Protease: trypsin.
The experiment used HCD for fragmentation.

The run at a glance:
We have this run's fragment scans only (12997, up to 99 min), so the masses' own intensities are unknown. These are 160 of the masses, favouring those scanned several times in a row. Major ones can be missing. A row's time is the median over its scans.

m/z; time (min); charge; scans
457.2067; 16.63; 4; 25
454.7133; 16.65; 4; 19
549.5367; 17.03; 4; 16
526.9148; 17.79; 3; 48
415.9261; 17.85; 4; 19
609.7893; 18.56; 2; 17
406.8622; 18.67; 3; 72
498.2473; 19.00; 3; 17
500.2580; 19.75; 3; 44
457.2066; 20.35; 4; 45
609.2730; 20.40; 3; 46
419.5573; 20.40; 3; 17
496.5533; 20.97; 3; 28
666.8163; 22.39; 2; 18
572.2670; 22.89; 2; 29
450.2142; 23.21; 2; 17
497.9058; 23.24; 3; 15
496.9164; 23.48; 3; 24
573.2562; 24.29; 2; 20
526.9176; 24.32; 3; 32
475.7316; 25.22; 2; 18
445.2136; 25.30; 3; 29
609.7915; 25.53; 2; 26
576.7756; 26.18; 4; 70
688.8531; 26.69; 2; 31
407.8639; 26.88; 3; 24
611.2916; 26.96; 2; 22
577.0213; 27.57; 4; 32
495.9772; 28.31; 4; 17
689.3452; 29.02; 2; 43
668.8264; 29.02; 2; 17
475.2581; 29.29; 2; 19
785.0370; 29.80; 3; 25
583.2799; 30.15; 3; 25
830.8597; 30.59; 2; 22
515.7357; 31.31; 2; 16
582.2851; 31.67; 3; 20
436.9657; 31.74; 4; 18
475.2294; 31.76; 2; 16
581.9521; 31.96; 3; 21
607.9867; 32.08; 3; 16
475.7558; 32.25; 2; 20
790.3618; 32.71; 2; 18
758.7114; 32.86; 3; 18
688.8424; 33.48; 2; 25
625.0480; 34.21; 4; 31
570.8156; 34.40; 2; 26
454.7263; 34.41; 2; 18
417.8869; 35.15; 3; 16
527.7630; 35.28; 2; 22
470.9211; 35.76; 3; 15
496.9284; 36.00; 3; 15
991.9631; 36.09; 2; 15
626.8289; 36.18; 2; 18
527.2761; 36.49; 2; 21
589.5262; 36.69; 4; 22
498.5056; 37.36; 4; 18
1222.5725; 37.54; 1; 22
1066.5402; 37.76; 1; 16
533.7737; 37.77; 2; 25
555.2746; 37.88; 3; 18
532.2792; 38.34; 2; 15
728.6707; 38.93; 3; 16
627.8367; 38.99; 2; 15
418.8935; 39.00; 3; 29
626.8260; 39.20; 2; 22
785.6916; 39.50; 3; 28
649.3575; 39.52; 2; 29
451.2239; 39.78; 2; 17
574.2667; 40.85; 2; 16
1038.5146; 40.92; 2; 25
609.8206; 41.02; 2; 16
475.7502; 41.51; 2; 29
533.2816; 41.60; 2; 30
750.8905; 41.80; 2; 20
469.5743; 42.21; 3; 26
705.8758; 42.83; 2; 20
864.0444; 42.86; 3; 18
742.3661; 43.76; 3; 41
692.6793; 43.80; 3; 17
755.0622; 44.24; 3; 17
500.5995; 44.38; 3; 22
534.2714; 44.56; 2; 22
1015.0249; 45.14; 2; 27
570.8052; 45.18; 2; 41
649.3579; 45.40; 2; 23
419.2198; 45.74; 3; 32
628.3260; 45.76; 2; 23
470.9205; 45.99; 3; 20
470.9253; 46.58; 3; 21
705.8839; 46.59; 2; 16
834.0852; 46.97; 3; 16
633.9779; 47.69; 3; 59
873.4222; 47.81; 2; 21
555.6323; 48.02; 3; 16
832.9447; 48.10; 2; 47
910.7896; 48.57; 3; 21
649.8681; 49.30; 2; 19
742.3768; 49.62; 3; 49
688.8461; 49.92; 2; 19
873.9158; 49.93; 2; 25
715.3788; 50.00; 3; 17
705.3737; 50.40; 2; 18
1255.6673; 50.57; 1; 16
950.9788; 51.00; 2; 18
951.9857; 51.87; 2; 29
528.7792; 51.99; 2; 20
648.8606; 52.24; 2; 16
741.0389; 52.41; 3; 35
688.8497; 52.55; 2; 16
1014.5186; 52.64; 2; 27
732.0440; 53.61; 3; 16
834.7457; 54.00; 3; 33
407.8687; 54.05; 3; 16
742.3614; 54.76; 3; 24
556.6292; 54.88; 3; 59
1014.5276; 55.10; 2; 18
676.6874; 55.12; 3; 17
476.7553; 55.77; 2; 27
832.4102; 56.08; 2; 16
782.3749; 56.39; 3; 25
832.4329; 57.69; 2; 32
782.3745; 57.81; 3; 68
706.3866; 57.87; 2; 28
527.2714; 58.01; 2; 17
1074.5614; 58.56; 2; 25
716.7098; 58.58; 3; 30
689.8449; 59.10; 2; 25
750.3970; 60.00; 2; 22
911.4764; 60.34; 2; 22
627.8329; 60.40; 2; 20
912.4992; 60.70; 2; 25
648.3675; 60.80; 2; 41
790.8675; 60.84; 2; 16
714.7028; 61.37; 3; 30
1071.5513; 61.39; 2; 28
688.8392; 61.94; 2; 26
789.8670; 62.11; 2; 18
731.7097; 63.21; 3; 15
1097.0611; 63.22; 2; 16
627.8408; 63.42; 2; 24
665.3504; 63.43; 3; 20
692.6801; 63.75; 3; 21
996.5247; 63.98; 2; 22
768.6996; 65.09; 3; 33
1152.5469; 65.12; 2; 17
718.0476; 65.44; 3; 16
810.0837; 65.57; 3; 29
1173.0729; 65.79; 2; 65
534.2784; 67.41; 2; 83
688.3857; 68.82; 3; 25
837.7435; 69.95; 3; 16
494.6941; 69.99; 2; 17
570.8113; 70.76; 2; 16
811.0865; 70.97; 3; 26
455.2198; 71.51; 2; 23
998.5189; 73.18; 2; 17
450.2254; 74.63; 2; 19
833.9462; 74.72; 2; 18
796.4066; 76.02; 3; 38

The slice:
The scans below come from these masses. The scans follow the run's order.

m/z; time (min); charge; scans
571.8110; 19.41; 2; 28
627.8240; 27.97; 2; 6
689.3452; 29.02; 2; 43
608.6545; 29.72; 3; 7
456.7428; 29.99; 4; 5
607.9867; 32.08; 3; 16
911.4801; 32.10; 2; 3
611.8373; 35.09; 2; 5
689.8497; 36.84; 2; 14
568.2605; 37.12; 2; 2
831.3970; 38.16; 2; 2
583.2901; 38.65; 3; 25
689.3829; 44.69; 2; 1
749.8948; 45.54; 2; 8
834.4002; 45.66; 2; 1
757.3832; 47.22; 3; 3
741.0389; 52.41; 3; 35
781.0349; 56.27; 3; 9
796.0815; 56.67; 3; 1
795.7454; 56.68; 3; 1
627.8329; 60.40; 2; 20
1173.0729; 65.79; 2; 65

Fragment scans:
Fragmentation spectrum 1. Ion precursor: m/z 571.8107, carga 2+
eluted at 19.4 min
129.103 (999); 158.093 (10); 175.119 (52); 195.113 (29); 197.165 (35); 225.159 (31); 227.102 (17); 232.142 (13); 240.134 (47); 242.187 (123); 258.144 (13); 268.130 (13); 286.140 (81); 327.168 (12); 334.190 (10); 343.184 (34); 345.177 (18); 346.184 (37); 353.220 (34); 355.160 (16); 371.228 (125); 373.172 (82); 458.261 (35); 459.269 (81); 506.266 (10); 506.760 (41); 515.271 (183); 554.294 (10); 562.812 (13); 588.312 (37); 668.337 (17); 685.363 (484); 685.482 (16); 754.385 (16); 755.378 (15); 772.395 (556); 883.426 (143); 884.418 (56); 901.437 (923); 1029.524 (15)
Peak assignments: 158.093 y1-17; 175.119 y1; 225.159 b2-17; 227.102 int PE; 232.142 y2; 240.134 int KE-18; 242.187 b2; 258.144 int KE; 327.168 int KES-18; 343.184 y6^2; 345.177 int KES; 346.184 y3; 353.220 b3-18; 371.228 b3; 458.261 b4; 459.269 y4; 506.266 y9-18^2; 506.760 y9-17^2; 515.271 y9^2; 562.812 precursor-18^2; 588.312 y5; 668.337 y6-17; 685.363 y6; 754.385 y7-18; 755.378 y7-17; 772.395 y7; 883.426 y8-18; 884.418 y8-17; 901.437 y8; 1029.524 y9
Sequence: LKESPEINGR
Confidence: 0.99

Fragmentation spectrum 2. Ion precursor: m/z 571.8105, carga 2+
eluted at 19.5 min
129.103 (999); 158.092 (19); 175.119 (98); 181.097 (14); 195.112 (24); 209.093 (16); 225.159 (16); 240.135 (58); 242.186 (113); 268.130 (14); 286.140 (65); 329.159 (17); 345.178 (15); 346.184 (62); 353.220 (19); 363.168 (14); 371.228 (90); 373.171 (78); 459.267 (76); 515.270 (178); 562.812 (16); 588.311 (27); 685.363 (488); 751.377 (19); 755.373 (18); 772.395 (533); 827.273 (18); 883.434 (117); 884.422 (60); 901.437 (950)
The same precursor as scan 1 and at about the same time. The peaks in common include scan 1's y1, y3, y4, y5, y6, y7, y8 and y9^2.
Peak assignments: 158.092 y1-17; 175.119 y1; 225.159 b2-17; 242.186 b2; 329.159 y3-17; 345.178 int KES; 346.184 y3; 353.220 b3-18; 371.228 b3; 459.267 y4; 515.270 y9^2; 562.812 precursor-18^2; 588.311 y5; 685.363 y6; 755.373 y7-17; 772.395 y7; 883.434 y8-18; 901.437 y8
Sequence: LKESPEINGR
Confidence: 0.99

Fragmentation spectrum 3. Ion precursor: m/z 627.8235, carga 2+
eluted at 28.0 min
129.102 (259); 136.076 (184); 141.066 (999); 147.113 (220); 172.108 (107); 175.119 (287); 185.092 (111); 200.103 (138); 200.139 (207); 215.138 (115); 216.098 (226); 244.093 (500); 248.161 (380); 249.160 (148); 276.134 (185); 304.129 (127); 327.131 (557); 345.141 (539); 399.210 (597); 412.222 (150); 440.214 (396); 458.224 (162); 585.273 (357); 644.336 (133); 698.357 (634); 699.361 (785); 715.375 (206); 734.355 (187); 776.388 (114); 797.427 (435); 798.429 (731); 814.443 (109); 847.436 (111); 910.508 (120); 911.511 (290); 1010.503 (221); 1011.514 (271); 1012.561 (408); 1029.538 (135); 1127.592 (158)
Peak assignments: 175.119 y1; 327.131 b4-18; 345.141 b4; 440.214 b5-18; 458.224 b5; 698.357 y6; 797.427 y7; 910.508 y8
Sequence: DTGALVVETGHR
Confidence: 0.80

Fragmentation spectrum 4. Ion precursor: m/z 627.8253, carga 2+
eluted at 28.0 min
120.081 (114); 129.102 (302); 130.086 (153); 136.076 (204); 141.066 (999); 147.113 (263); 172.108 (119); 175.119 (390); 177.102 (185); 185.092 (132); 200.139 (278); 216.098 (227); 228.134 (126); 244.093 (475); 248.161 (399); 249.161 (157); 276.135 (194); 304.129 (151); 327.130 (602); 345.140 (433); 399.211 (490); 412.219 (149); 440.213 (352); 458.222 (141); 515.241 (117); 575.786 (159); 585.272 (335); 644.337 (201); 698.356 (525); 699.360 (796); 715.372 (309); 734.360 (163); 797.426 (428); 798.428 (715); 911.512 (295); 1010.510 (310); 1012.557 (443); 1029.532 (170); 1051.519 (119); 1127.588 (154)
Peak assignments: 175.119 y1; 327.130 b4-18; 345.140 b4; 399.211 y7^2; 440.213 b5-18; 458.222 b5; 698.356 y6; 797.426 y7
Sequence: DTGALVVETGHR
Confidence: 0.65

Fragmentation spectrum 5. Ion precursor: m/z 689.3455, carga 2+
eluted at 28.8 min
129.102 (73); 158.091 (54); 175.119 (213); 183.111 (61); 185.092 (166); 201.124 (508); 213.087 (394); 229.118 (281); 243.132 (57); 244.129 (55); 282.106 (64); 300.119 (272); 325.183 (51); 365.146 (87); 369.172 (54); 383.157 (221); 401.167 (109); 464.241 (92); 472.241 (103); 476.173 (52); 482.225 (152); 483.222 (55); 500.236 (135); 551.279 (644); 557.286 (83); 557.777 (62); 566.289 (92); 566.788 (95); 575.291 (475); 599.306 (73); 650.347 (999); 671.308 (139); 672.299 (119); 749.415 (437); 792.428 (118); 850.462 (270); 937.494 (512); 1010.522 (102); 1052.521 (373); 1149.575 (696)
Peak assignments: 158.091 y1-17; 175.119 y1; 185.092 int PN[+0.9840]-28; 201.124 a2; 213.087 int PN[+0.9840]; 229.118 b2; 282.106 int PN[+0.9840]S-18; 300.119 int PN[+0.9840]S; 401.167 int PN[+0.9840]ST; 500.236 int PN[+0.9840]STV; 551.279 y5; 566.289 y11-18^2; 566.788 y11-18^2 iso1; 575.291 y11^2; 599.306 int PN[+0.9840]STVV; 650.347 y6; 749.415 y7; 850.462 y8; 937.494 y9; 1052.521 y10; 1149.575 y11
Sequence: VEPN[+0.9840]STVVSTSTR
Confidence: 0.99

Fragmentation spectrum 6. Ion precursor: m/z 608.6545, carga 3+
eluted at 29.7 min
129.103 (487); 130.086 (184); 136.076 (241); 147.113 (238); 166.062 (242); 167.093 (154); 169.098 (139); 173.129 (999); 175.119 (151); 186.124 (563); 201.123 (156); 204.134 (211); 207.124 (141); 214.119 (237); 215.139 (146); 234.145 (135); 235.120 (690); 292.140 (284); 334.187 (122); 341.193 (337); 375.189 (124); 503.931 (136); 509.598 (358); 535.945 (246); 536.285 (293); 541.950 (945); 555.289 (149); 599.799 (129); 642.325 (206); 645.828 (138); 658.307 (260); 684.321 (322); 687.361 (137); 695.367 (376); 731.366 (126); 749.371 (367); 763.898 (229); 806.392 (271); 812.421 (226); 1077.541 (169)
Peak assignments: 129.103 y1-18; 130.086 y1-17; 147.113 y1; 173.129 a2; 186.124 y2-18; 201.123 b2; 204.134 y2; 334.187 int PHV; 341.193 y3; 375.189 y6^2; 509.598 y14^3; 541.950 y15^3; 555.289 y5; 645.828 y12^2; 695.367 y13^2; 731.366 y6-18; 749.371 y6; 763.898 y14^2; 806.392 y7; 812.421 y15^2; 1077.541 y10
Sequence: SLPHVNVGTIGH[+57.0215]VDHGK
Confidence: 0.65

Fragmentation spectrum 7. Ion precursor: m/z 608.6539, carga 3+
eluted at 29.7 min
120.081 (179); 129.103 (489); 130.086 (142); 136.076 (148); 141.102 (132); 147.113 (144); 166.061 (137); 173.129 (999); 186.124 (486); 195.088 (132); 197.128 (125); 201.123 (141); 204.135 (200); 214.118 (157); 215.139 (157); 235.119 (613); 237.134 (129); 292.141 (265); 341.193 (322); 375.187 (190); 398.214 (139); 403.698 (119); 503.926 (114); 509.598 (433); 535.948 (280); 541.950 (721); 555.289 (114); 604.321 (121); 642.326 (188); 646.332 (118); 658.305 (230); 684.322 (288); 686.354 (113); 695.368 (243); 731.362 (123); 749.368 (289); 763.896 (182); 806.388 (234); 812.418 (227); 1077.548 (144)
Peak assignments: 129.103 y1-18; 130.086 y1-17; 147.113 y1; 173.129 a2; 186.124 y2-18; 195.088 int HG; 197.128 int TI-18; 201.123 b2; 204.135 y2; 214.118 int VN; 215.139 int TI; 235.119 int PH; 237.134 int HV; 341.193 y3; 375.187 y6^2; 403.698 y7^2; 509.598 y14^3; 541.950 y15^3; 555.289 y5; 604.321 int PHVNVG; 686.354 y13-18^2; 695.368 y13^2; 731.362 y6-18; 749.368 y6; 763.896 y14^2; 806.388 y7; 812.418 y15^2; 1077.548 y10
Sequence: SLPHVNVGTIGH[+57.0215]VDHGK
Confidence: 0.70

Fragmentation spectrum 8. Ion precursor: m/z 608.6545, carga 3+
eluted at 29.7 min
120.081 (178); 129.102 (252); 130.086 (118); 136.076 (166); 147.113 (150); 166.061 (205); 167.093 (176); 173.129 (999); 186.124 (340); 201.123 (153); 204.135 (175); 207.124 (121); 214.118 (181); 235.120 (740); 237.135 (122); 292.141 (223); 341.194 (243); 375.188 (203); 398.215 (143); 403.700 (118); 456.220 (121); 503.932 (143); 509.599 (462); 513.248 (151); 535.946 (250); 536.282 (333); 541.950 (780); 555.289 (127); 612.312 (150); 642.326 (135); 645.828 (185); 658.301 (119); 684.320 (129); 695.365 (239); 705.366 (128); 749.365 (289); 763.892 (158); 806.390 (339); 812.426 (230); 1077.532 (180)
Peak assignments: 129.102 y1-18; 130.086 y1-17; 147.113 y1; 173.129 a2; 186.124 y2-18; 201.123 b2; 204.135 y2; 207.124 int PH-28; 214.118 int VN; 235.120 int PH; 237.135 int HV; 341.194 y3; 375.188 y6^2; 403.700 y7^2; 456.220 y4; 509.599 y14^3; 541.950 y15^3; 555.289 y5; 645.828 y12^2; 695.365 y13^2; 749.365 y6; 763.892 y14^2; 806.390 y7; 812.426 y15^2; 1077.532 y10
Sequence: SLPHVNVGTIGH[+57.0215]VDHGK
Confidence: 0.55
Alternatives: SLPHVNVGTIGHVDH[+57.0215]GK, 0.15; SLPHVNVGTIGHVD[+57.0215]HGK, 0.05

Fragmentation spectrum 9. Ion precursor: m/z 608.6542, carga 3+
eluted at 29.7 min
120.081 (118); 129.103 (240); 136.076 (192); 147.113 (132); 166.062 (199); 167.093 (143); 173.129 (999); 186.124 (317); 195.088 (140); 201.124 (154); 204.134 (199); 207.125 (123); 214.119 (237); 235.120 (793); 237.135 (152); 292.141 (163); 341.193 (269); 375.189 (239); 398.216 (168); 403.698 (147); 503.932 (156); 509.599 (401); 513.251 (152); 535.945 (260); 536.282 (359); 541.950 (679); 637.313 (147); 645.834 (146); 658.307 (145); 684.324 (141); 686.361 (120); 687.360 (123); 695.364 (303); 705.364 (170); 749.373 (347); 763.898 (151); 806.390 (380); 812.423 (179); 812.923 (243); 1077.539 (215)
Peak assignments: 129.103 y1-18; 147.113 y1; 167.093 int GH-28; 173.129 a2; 186.124 y2-18; 195.088 int GH; 201.124 b2; 204.134 y2; 207.125 int PH-28; 214.119 int VN; 235.120 int PH; 237.135 int HV; 375.189 y6^2; 398.216 y3; 403.698 y7^2; 509.599 y14^3; 513.251 y4; 541.950 y15^3; 637.313 y12-17^2; 645.834 y12^2; 686.361 y13-18^2; 695.364 y13^2; 705.364 b14-17^2; 749.373 y6; 763.898 y14^2; 806.390 y7; 812.423 y15^2; 812.923 y15^2 iso1; 1077.539 y10
Sequence: SLPHVNVGTIGHVDH[+57.0215]GK
Confidence: 0.45
Alternatives: SLPHVNVGTIGHVD[+57.0215]HGK, 0.15; SLPHVNVGTIGH[+57.0215]VDHGK, 0.10

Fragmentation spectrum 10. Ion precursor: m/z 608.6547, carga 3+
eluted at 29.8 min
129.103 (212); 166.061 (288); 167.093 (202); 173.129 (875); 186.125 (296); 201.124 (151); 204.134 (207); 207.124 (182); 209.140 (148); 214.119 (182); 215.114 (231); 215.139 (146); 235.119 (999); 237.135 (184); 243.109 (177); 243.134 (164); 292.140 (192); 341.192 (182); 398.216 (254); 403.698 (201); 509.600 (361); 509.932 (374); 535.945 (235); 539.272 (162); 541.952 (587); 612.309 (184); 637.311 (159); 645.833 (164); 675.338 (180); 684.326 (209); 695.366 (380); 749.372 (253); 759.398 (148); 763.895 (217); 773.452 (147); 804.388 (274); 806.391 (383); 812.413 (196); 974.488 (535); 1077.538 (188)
Peak assignments: 129.103 y1-18; 173.129 a2; 186.125 y2-18; 201.124 b2; 204.134 y2; 398.216 y3; 403.698 y7^2; 509.600 y14^3; 509.932 y14^3 iso1; 539.272 y10^2; 541.952 y15^3; 612.309 y5; 637.311 y12-17^2; 645.833 y12^2; 695.366 y13^2; 749.372 y6; 763.895 y14^2; 806.391 y7; 812.413 y15^2; 1077.538 y10
Sequence: SLPHVNVGTIGHVDH[+57.0215]GK
Confidence: 0.50
Alternatives: SLPHVNVGTIGHVD[+57.0215]HGK, 0.15

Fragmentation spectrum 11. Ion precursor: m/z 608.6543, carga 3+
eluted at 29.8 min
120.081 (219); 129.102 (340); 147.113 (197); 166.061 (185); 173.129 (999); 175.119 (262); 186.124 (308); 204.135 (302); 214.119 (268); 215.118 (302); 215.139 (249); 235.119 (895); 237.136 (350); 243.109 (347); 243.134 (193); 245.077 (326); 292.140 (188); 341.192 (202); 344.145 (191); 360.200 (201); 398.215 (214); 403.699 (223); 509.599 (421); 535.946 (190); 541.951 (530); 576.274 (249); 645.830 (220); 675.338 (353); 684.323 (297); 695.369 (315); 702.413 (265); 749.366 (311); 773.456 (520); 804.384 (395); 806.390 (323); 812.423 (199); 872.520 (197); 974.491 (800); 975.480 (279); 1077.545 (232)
Peak assignments: 129.102 y1-18; 147.113 y1; 173.129 a2; 186.124 y2-18; 204.135 y2; 398.215 y3; 403.699 y7^2; 509.599 y14^3; 541.951 y15^3; 645.830 y12^2; 695.369 y13^2; 749.366 y6; 806.390 y7; 812.423 y15^2; 1077.545 y10
Sequence: SLPHVNVGTIGHVDH[+57.0215]GK
Confidence: 0.35
Alternatives: SLPHVNVGTIGH[+57.0215]VDHGK, 0.25; SLPHVNVGTIGHVD[+57.0215]HGK, 0.10

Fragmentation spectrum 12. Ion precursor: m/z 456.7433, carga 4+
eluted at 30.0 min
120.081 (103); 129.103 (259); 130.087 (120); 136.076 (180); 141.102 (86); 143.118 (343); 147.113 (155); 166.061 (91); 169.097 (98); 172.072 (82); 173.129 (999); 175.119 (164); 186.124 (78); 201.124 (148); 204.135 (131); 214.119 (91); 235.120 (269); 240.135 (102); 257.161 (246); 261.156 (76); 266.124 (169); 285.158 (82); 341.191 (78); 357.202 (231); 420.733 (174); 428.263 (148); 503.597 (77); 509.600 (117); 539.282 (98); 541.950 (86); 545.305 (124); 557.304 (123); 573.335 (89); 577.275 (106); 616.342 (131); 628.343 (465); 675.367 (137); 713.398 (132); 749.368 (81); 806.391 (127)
Peak assignments: 129.103 y1-18; 130.087 y1-17; 147.113 y1; 173.129 a2; 186.124 y2-18; 201.124 b2; 204.135 y2; 341.191 y3; 509.600 y14^3; 539.282 y10^2; 541.950 y15^3; 749.368 y6; 806.391 y7
Sequence: SLPHVNVGTIGH[+57.0215]VDHGK
Confidence: 0.45
Alternatives: SLPHVNVGTIGHVD[+57.0215]HGK, 0.20; SLPHVNVGTIGHVDH[+57.0215]GK, 0.05

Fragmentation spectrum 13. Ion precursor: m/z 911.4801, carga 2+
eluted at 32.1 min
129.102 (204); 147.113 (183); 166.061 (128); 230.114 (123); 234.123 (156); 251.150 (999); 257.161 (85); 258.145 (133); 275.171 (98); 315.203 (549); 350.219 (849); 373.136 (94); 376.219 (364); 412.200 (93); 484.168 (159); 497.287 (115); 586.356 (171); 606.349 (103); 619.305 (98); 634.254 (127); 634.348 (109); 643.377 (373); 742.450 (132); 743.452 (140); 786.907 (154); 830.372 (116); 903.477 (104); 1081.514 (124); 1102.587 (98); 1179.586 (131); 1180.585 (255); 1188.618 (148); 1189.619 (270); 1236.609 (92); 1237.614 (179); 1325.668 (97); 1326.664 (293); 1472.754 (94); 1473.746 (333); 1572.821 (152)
Peak assignments: 129.102 y1-18; 147.113 y1; 230.114 int TQ; 251.150 b2; 257.161 y2-18; 258.145 y2-17; 275.171 y2; 350.219 b3; 376.219 y3; 497.287 b4; 586.356 y5; 606.349 a5; 634.348 b5; 643.377 y6; 742.450 y7; 1179.586 b10; 1188.618 y11; 1236.609 b11; 1325.668 y12; 1472.754 y13
Sequence: LHVFHSETEVGPITQK
Confidence: 0.99

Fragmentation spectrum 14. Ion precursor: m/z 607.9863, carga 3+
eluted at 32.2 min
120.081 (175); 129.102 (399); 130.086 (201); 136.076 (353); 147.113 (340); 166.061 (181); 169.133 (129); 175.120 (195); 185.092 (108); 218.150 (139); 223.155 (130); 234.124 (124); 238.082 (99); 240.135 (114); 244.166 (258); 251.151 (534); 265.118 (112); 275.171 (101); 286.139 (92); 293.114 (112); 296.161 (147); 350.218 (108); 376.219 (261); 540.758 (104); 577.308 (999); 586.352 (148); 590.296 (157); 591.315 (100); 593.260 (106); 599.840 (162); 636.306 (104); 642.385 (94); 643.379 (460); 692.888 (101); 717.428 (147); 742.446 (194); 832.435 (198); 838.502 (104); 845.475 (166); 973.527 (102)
Same neutral mass as scan 13, at another charge and at about the same time. The peaks in common include that scan's b2, b3, y1, y2, y3, y5, y6 and y7.
Peak assignments: 120.081 imm F; 129.102 y1-18; 130.086 y1-17; 147.113 y1; 223.155 a2; 251.151 b2; 275.171 y2; 286.139 int EVG; 350.218 b3; 376.219 y3; 540.758 b9^2; 586.352 y5; 590.296 b10^2; 643.379 y6; 742.446 y7
Sequence: LHVFHSETEVGPITQK
Confidence: 0.99

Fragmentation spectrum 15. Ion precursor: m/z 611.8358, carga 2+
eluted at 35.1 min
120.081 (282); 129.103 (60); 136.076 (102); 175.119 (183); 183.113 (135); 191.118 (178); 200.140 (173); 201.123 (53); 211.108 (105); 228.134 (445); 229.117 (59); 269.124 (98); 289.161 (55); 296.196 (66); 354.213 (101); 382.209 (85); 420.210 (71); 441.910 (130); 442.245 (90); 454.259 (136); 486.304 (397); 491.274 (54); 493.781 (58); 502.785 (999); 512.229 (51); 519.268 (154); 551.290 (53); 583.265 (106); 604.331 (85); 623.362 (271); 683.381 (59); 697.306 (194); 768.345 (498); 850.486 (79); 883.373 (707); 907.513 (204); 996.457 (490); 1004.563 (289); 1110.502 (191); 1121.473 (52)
Peak assignments: 120.081 imm F; 175.119 y1; 191.118 a2; 228.134 int GGI; 269.124 int PGGG; 382.209 int PGGGI; 454.259 y9^2; 486.304 y4; 493.781 y10-18^2; 502.785 y10^2; 519.268 int PGGGIH; 623.362 y5; 850.486 y8; 907.513 y9; 1004.563 y10
Sequence: AFPGGGIHPITR
Confidence: 0.99

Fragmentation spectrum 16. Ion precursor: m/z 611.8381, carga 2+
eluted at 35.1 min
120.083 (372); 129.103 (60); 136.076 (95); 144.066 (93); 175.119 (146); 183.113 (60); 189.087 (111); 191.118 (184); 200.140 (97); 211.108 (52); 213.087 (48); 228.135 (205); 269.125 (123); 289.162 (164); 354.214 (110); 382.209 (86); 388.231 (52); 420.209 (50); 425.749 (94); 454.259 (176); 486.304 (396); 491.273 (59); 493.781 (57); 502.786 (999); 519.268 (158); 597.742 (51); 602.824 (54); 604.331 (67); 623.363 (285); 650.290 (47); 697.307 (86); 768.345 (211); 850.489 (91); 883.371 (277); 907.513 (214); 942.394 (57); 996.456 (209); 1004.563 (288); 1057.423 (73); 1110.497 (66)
Same precursor as scan 15 and at about the same time. Shared peaks include scan 15's y1, y4, y5, y8, y9, y9^2, y10 and y10^2.
Peak assignments: 120.083 imm F; 175.119 y1; 191.118 a2; 228.135 int GGI; 269.125 int PGGG; 382.209 int PGGGI; 388.231 y7-18^2; 425.749 y8^2; 454.259 y9^2; 486.304 y4; 493.781 y10-18^2; 502.786 y10^2; 519.268 int PGGGIH; 623.363 y5; 850.489 y8; 907.513 y9; 1004.563 y10
Sequence: AFPGGGIHPITR
Confidence: 0.99

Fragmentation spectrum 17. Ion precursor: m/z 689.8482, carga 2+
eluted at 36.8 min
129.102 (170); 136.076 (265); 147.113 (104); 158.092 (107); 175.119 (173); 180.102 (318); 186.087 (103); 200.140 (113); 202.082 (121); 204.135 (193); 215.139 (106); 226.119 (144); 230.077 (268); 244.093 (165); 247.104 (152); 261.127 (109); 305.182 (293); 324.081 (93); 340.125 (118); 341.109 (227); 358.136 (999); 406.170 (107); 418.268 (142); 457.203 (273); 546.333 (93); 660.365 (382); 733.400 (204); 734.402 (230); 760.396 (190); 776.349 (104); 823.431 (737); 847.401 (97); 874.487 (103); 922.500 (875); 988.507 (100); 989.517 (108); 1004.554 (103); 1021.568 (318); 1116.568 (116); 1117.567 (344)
Peak assignments: 129.102 y1-18; 136.076 imm Y; 147.113 y1; 202.082 a2; 204.135 y2; 215.139 int LT; 230.077 b2; 244.093 int DQ; 305.182 y3; 340.125 b3-18; 341.109 b3-17; 358.136 b3; 406.170 int YNQ; 418.268 y4; 457.203 b4; 660.365 y6; 823.431 y7; 922.500 y8; 1021.568 y9
Sequence: NDQVVYNQLTGK
Confidence: 0.99

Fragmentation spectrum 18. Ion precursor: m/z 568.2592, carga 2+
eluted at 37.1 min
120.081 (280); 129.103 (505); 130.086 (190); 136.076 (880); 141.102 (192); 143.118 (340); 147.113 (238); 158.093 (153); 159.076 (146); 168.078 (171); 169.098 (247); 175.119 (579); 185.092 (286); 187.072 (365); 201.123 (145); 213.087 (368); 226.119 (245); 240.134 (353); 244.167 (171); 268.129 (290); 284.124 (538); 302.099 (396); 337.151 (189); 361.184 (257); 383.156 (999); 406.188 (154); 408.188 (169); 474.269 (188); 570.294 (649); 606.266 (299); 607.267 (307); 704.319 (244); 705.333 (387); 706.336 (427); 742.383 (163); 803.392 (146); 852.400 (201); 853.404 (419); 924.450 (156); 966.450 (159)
Peak assignments: 120.081 imm F; 158.093 y1-17; 175.119 y1; 185.092 a2; 213.087 b2; 284.124 b3; 406.188 y3; 606.266 y5; 705.333 y6; 852.400 y7
Sequence: DPAFVAEAC[+57.0215]R
Confidence: 0.90

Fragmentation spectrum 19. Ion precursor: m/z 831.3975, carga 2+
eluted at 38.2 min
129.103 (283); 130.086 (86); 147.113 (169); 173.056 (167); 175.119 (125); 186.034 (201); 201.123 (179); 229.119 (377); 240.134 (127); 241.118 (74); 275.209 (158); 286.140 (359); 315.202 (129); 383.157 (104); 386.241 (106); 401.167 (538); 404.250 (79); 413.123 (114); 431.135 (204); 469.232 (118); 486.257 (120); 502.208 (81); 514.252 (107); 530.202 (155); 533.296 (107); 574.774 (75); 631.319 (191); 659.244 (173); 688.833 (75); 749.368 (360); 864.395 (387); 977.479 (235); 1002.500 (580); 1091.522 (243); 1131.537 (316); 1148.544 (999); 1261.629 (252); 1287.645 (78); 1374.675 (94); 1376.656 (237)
Peak assignments: 129.103 y1-18; 130.086 y1-17; 147.113 y1; 173.056 b2; 201.123 int DL-28; 229.119 int DL; 275.209 y2; 286.140 b3; 383.157 b4-18; 386.241 y3-18; 401.167 b4; 404.250 y3; 486.257 a5; 514.252 b5; 533.296 y4; 574.774 y10^2; 631.319 y11^2; 688.833 y12^2; 749.368 y6; 864.395 y7; 977.479 y8; 1091.522 y9; 1148.544 y10; 1261.629 y11; 1376.656 y12
Sequence: GDLDLGNLDSEEEKK
Confidence: 0.99

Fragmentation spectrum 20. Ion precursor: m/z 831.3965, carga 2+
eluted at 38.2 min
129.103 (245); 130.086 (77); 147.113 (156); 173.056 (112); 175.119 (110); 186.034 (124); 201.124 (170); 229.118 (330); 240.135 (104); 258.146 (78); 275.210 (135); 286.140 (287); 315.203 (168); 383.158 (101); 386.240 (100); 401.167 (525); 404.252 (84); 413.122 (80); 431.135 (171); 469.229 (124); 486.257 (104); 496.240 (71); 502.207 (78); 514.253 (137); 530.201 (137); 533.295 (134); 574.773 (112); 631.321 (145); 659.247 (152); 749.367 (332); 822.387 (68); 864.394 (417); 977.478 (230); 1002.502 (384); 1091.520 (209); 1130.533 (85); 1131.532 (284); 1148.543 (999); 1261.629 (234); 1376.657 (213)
The same precursor as scan 19 and at about the same time. Shared peaks include that scan's y7, y8, y9, y10, y10^2, y11, y11^2 and y12.
Peak assignments: 129.103 y1-18; 130.086 y1-17; 147.113 y1; 173.056 b2; 201.124 int DL-28; 229.118 int DL; 258.146 a3; 275.210 y2; 286.140 b3; 383.158 b4-18; 386.240 y3-18; 401.167 b4; 404.252 y3; 486.257 a5; 496.240 b5-18; 514.253 b5; 533.295 y4; 574.773 y10^2; 631.321 y11^2; 749.367 y6; 822.387 precursor-18^2; 864.394 y7; 977.478 y8; 1091.520 y9; 1130.533 y10-18; 1131.532 y10-17; 1148.543 y10; 1261.629 y11; 1376.657 y12
Sequence: GDLDLGNLDSEEEKK
Confidence: 0.99

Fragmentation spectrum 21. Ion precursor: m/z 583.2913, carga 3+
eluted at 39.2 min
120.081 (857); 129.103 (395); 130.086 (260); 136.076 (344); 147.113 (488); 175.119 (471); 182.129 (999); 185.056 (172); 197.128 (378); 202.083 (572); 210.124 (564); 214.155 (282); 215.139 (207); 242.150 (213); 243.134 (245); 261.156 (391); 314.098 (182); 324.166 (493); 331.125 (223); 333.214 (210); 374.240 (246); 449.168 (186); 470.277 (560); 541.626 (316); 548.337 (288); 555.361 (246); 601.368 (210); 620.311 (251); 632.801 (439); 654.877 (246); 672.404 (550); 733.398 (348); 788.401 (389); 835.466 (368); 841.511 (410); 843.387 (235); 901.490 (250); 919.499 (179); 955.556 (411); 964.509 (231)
Peak assignments: 120.081 imm F; 129.103 y1-18; 130.086 y1-17; 147.113 y1; 214.155 a2; 242.150 b2; 632.801 y10^2; 788.401 y6; 843.387 b7-18
Sequence: QLLEFDDVNNEQRK
Confidence: 0.90

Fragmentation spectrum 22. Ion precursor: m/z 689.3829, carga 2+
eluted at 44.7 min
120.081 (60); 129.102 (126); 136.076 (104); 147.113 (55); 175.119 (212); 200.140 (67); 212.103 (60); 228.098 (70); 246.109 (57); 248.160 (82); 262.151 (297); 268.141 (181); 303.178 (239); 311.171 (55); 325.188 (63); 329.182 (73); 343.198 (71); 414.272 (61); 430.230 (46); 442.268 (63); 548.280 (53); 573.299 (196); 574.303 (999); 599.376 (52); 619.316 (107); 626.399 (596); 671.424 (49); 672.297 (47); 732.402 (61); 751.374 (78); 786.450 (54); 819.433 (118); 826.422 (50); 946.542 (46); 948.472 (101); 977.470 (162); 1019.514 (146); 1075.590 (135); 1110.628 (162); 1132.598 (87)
Peak assignments: 175.119 y1; 268.141 b2; 303.178 y2; 325.188 int PNI; 786.450 y6; 946.542 b8; 1075.590 b9; 1110.628 y9
Sequence: [-17.0265]-QRPNIQLLEQR
Confidence: 0.99

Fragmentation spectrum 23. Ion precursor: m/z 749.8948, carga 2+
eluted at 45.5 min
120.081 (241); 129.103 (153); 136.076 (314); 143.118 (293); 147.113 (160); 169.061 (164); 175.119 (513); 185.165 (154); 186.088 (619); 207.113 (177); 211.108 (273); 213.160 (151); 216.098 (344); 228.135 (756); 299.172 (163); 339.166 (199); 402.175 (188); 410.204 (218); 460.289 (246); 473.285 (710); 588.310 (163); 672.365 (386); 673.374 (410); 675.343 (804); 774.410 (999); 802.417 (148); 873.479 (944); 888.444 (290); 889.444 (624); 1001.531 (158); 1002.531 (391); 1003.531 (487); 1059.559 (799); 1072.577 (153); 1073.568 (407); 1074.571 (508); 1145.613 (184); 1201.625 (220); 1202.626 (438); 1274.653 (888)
Peak assignments: 169.061 b2-17; 175.119 y1; 186.088 b2; 299.172 b3; 339.166 b4-17; 410.204 b5-17; 460.289 y4; 672.365 y6; 888.444 y8; 1001.531 y9
Sequence: ANLGAALSEPDTALR
Confidence: 0.98

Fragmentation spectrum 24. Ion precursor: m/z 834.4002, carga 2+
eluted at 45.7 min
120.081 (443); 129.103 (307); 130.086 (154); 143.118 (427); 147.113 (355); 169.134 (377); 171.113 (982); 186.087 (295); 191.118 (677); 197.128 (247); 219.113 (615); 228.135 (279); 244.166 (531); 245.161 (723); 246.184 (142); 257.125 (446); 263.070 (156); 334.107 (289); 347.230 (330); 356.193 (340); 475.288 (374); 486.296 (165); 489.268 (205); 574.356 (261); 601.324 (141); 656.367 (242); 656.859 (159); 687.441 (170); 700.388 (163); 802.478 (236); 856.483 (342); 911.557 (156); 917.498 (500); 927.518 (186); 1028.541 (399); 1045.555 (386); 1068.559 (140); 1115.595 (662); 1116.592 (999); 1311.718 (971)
Peak assignments: 120.081 imm F; 129.103 y1-18; 130.086 y1-17; 147.113 y1; 191.118 a2; 219.113 b2; 228.135 int VQ; 246.184 y2; 263.070 int DM[+15.9949]; 334.107 int ADM[+15.9949]; 347.230 y3; 475.288 y4; 574.356 y5; 687.441 y6; 917.498 y8; 1045.555 y9; 1116.592 y10
Sequence: AFADM[+15.9949]AQDDIVQTVK
Confidence: 0.99

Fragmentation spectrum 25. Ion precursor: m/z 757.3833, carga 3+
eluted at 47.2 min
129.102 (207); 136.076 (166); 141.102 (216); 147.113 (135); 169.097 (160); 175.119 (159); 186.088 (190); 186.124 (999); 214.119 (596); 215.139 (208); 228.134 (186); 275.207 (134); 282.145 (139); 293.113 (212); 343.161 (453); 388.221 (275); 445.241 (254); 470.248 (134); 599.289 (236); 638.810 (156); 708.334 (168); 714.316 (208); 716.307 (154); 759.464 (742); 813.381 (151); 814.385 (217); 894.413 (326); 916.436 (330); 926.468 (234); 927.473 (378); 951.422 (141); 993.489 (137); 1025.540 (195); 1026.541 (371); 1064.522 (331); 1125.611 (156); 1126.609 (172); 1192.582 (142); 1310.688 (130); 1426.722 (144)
Peak assignments: 136.076 imm Y; 175.119 y1; 186.124 a2; 214.119 b2; 343.161 b3; 470.248 y4; 599.289 y5; 714.316 y6; 813.381 y7; 926.468 y8; 1025.540 y9
Sequence: NVEYIVQDGQVVLVDEHTGR
Confidence: 0.90

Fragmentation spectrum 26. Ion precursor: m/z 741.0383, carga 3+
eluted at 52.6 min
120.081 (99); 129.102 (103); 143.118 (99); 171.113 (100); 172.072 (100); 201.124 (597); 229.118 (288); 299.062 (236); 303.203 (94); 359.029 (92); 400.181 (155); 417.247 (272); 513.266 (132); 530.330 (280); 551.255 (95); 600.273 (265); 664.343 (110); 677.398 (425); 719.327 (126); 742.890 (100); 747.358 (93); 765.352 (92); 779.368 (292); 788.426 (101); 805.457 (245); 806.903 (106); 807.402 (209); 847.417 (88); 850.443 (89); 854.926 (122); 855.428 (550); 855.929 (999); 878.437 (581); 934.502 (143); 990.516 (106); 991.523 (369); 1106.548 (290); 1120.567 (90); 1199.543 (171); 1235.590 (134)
Peak assignments: 120.081 imm F; 129.102 y1-18; 201.124 a2; 229.118 b2; 400.181 b4; 513.266 b5; 719.327 int PPNLC[+57.0215]H; 788.426 y7-18; 854.926 y15^2; 934.502 b9; 990.516 y9
Sequence: DLGNLPPNLC[+57.0215]HPSFLAEQAK
Confidence: 0.50
Alternatives: DLGNLPPNIC[+57.0215]HPTFLGEQAK, 0.30

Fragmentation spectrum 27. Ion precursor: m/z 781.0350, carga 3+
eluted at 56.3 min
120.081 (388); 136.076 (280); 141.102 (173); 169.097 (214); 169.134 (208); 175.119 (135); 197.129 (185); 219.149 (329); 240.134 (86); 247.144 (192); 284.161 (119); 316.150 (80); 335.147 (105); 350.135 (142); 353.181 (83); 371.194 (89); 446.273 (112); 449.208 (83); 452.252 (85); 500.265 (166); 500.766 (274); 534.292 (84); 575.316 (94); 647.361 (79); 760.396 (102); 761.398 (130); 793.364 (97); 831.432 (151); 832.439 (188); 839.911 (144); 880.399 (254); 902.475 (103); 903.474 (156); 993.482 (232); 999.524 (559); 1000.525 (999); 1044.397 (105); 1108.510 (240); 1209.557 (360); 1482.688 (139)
Peak assignments: 120.081 imm F; 136.076 imm Y; 175.119 y1; 240.134 int PAA; 284.161 int SVP; 446.273 y4; 500.265 y10^2; 575.316 y5; 760.396 y7; 831.432 y8; 902.475 y9; 999.524 y10
Sequence: SGYTGEDGFEISVPAANAESLAR
Confidence: 0.90

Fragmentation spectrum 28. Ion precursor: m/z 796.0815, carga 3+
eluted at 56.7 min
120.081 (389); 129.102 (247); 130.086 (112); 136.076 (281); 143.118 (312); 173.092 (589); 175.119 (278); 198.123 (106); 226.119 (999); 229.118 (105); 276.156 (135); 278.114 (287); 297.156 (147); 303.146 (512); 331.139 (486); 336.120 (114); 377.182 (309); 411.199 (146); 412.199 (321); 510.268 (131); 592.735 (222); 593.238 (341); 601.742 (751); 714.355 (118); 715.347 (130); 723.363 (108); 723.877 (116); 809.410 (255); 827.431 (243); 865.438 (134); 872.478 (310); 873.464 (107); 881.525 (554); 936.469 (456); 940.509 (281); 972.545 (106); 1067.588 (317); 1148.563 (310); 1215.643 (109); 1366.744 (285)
Peak assignments: 129.102 y1-18; 130.086 y1-17; 143.118 a2; 276.156 y2; 714.355 b8; 723.363 y13^2; 809.410 b9-18; 827.431 b9; 865.438 y7; 872.478 y8-64; 936.469 y8; 940.509 b10
Sequence: GLTGEQGAIIPQANVATLM[+15.9949]LDEK via the M+1 peak
Confidence: 0.90

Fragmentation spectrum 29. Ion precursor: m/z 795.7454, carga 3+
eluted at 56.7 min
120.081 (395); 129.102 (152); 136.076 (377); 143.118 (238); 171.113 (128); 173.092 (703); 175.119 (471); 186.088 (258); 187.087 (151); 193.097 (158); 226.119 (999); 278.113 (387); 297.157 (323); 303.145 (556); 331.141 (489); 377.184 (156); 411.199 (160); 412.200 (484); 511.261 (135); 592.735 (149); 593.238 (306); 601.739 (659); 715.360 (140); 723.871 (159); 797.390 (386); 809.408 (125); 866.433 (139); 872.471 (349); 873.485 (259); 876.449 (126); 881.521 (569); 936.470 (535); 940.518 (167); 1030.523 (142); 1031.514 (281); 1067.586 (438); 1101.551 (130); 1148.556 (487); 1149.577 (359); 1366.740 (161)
Peak assignments: 129.102 y1-18; 143.118 a2; 171.113 b2; 187.087 y3-18^2; 809.408 b9-18; 872.471 y8-64; 936.470 y8; 940.518 b10; 1149.577 y10
Sequence: GLTGEQGAIIPQANVATLM[+15.9949]LDEK
Confidence: 0.60

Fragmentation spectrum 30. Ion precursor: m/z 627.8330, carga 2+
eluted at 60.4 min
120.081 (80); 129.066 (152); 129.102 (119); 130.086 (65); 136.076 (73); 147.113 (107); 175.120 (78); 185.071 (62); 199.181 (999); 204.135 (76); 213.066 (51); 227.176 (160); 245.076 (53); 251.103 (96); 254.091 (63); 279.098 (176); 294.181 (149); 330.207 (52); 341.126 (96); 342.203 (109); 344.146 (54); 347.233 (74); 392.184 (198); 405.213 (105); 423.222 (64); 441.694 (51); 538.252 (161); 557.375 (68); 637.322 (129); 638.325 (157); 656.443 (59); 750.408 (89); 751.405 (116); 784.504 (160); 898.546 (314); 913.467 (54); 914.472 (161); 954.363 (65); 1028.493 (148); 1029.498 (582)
Peak assignments: 120.081 imm F; 129.102 y1-18; 130.086 y1-17; 136.076 imm Y; 147.113 y1; 199.181 a2; 227.176 b2; 245.076 int DE; 251.103 int DY-28; 279.098 int DY; 294.181 y2; 342.203 b3; 344.146 int VDE; 392.184 int IDY; 405.213 y3-18; 423.222 y3; 538.252 y4; 637.322 y5; 750.408 y6; 913.467 y7; 1028.493 y8
Sequence: LIDYLVDEFK
Confidence: 0.99

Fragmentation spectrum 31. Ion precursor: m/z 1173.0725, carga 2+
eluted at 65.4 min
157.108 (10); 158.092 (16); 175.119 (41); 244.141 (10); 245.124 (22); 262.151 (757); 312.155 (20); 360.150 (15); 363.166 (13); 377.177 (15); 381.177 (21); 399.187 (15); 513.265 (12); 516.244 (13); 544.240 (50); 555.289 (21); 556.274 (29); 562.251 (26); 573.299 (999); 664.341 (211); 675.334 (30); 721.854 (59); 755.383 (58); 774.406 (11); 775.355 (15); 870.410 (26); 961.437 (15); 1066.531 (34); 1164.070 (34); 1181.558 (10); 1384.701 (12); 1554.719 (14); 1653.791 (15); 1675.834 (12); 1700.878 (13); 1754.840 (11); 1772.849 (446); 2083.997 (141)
Peak assignments: 157.108 y1-18; 158.092 y1-17; 175.119 y1; 244.141 y2-18; 245.124 y2-17; 262.151 y2; 312.155 b3; 360.150 y3-17; 377.177 y3; 381.177 b4-18; 399.187 b4; 544.240 b5-18; 555.289 y5-18; 556.274 y5-17; 562.251 b5; 573.299 y5; 664.341 y11^2; 675.334 b6; 721.854 y12^2; 774.406 b7; 775.355 y7; 961.437 y8; 1164.070 precursor-18^2; 1384.701 b12; 1554.719 y13-17; 1653.791 y14-17; 1754.840 b15-18; 1772.849 b15; 2083.997 b18
Sequence: [-17.0265]-QISSYIVEDRPIWSDPVDSR
Confidence: 0.99

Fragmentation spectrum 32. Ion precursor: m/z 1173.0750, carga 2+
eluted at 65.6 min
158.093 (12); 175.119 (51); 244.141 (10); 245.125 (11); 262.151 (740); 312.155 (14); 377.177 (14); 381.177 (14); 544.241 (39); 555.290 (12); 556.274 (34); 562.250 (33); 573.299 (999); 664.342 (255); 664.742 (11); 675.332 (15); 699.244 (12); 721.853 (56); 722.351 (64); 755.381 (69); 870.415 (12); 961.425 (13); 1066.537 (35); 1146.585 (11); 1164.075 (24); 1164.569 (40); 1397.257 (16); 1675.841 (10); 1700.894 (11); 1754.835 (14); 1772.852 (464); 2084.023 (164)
Same precursor as scan 31 and at about the same time. Shared peaks include scan 31's b6, b15, y1, y2, y3, y5, y11^2 and y12^2.
Peak assignments: 158.093 y1-17; 175.119 y1; 244.141 y2-18; 245.125 y2-17; 262.151 y2; 312.155 b3; 377.177 y3; 381.177 b4-18; 544.241 b5-18; 555.290 y5-18; 556.274 y5-17; 562.250 b5; 573.299 y5; 664.342 y11^2; 675.332 b6; 721.853 y12^2; 722.351 y12^2 iso1; 1164.075 precursor-18^2; 1164.569 precursor-17^2; 1754.835 b15-18; 1772.852 b15
Sequence: [-17.0265]-QISSYIVEDRPIWSDPVDSR
Confidence: 0.99

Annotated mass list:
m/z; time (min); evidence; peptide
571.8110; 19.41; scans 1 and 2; LKESPEINGR
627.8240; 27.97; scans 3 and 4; DTGALVVETGHR (uncertain)
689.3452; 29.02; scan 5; VEPN[+0.9840]STVVSTSTR
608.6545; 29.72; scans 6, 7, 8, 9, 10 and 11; SLPHVNVGTIGH[+57.0215]VDHGK (uncertain)
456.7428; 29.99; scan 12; SLPHVNVGTIGH[+57.0215]VDHGK (only a guess)
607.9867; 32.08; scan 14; LHVFHSETEVGPITQK
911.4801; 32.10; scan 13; LHVFHSETEVGPITQK
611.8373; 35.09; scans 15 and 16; AFPGGGIHPITR
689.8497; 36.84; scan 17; NDQVVYNQLTGK
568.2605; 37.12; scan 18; DPAFVAEAC[+57.0215]R
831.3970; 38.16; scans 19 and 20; GDLDLGNLDSEEEKK
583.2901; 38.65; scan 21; QLLEFDDVNNEQRK
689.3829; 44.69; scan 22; [-17.0265]-QRPNIQLLEQR
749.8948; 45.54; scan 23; ANLGAALSEPDTALR
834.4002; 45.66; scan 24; AFADM[+15.9949]AQDDIVQTVK
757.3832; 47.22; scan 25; NVEYIVQDGQVVLVDEHTGR
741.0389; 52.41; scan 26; DLGNLPPNLC[+57.0215]HPSFLAEQAK (only a guess)
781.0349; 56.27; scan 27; SGYTGEDGFEISVPAANAESLAR
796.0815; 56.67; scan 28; GLTGEQGAIIPQANVATLM[+15.9949]LDEK via the M+1 peak
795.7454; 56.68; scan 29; GLTGEQGAIIPQANVATLM[+15.9949]LDEK (uncertain)
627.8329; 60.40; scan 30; LIDYLVDEFK
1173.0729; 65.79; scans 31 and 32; [-17.0265]-QISSYIVEDRPIWSDPVDSR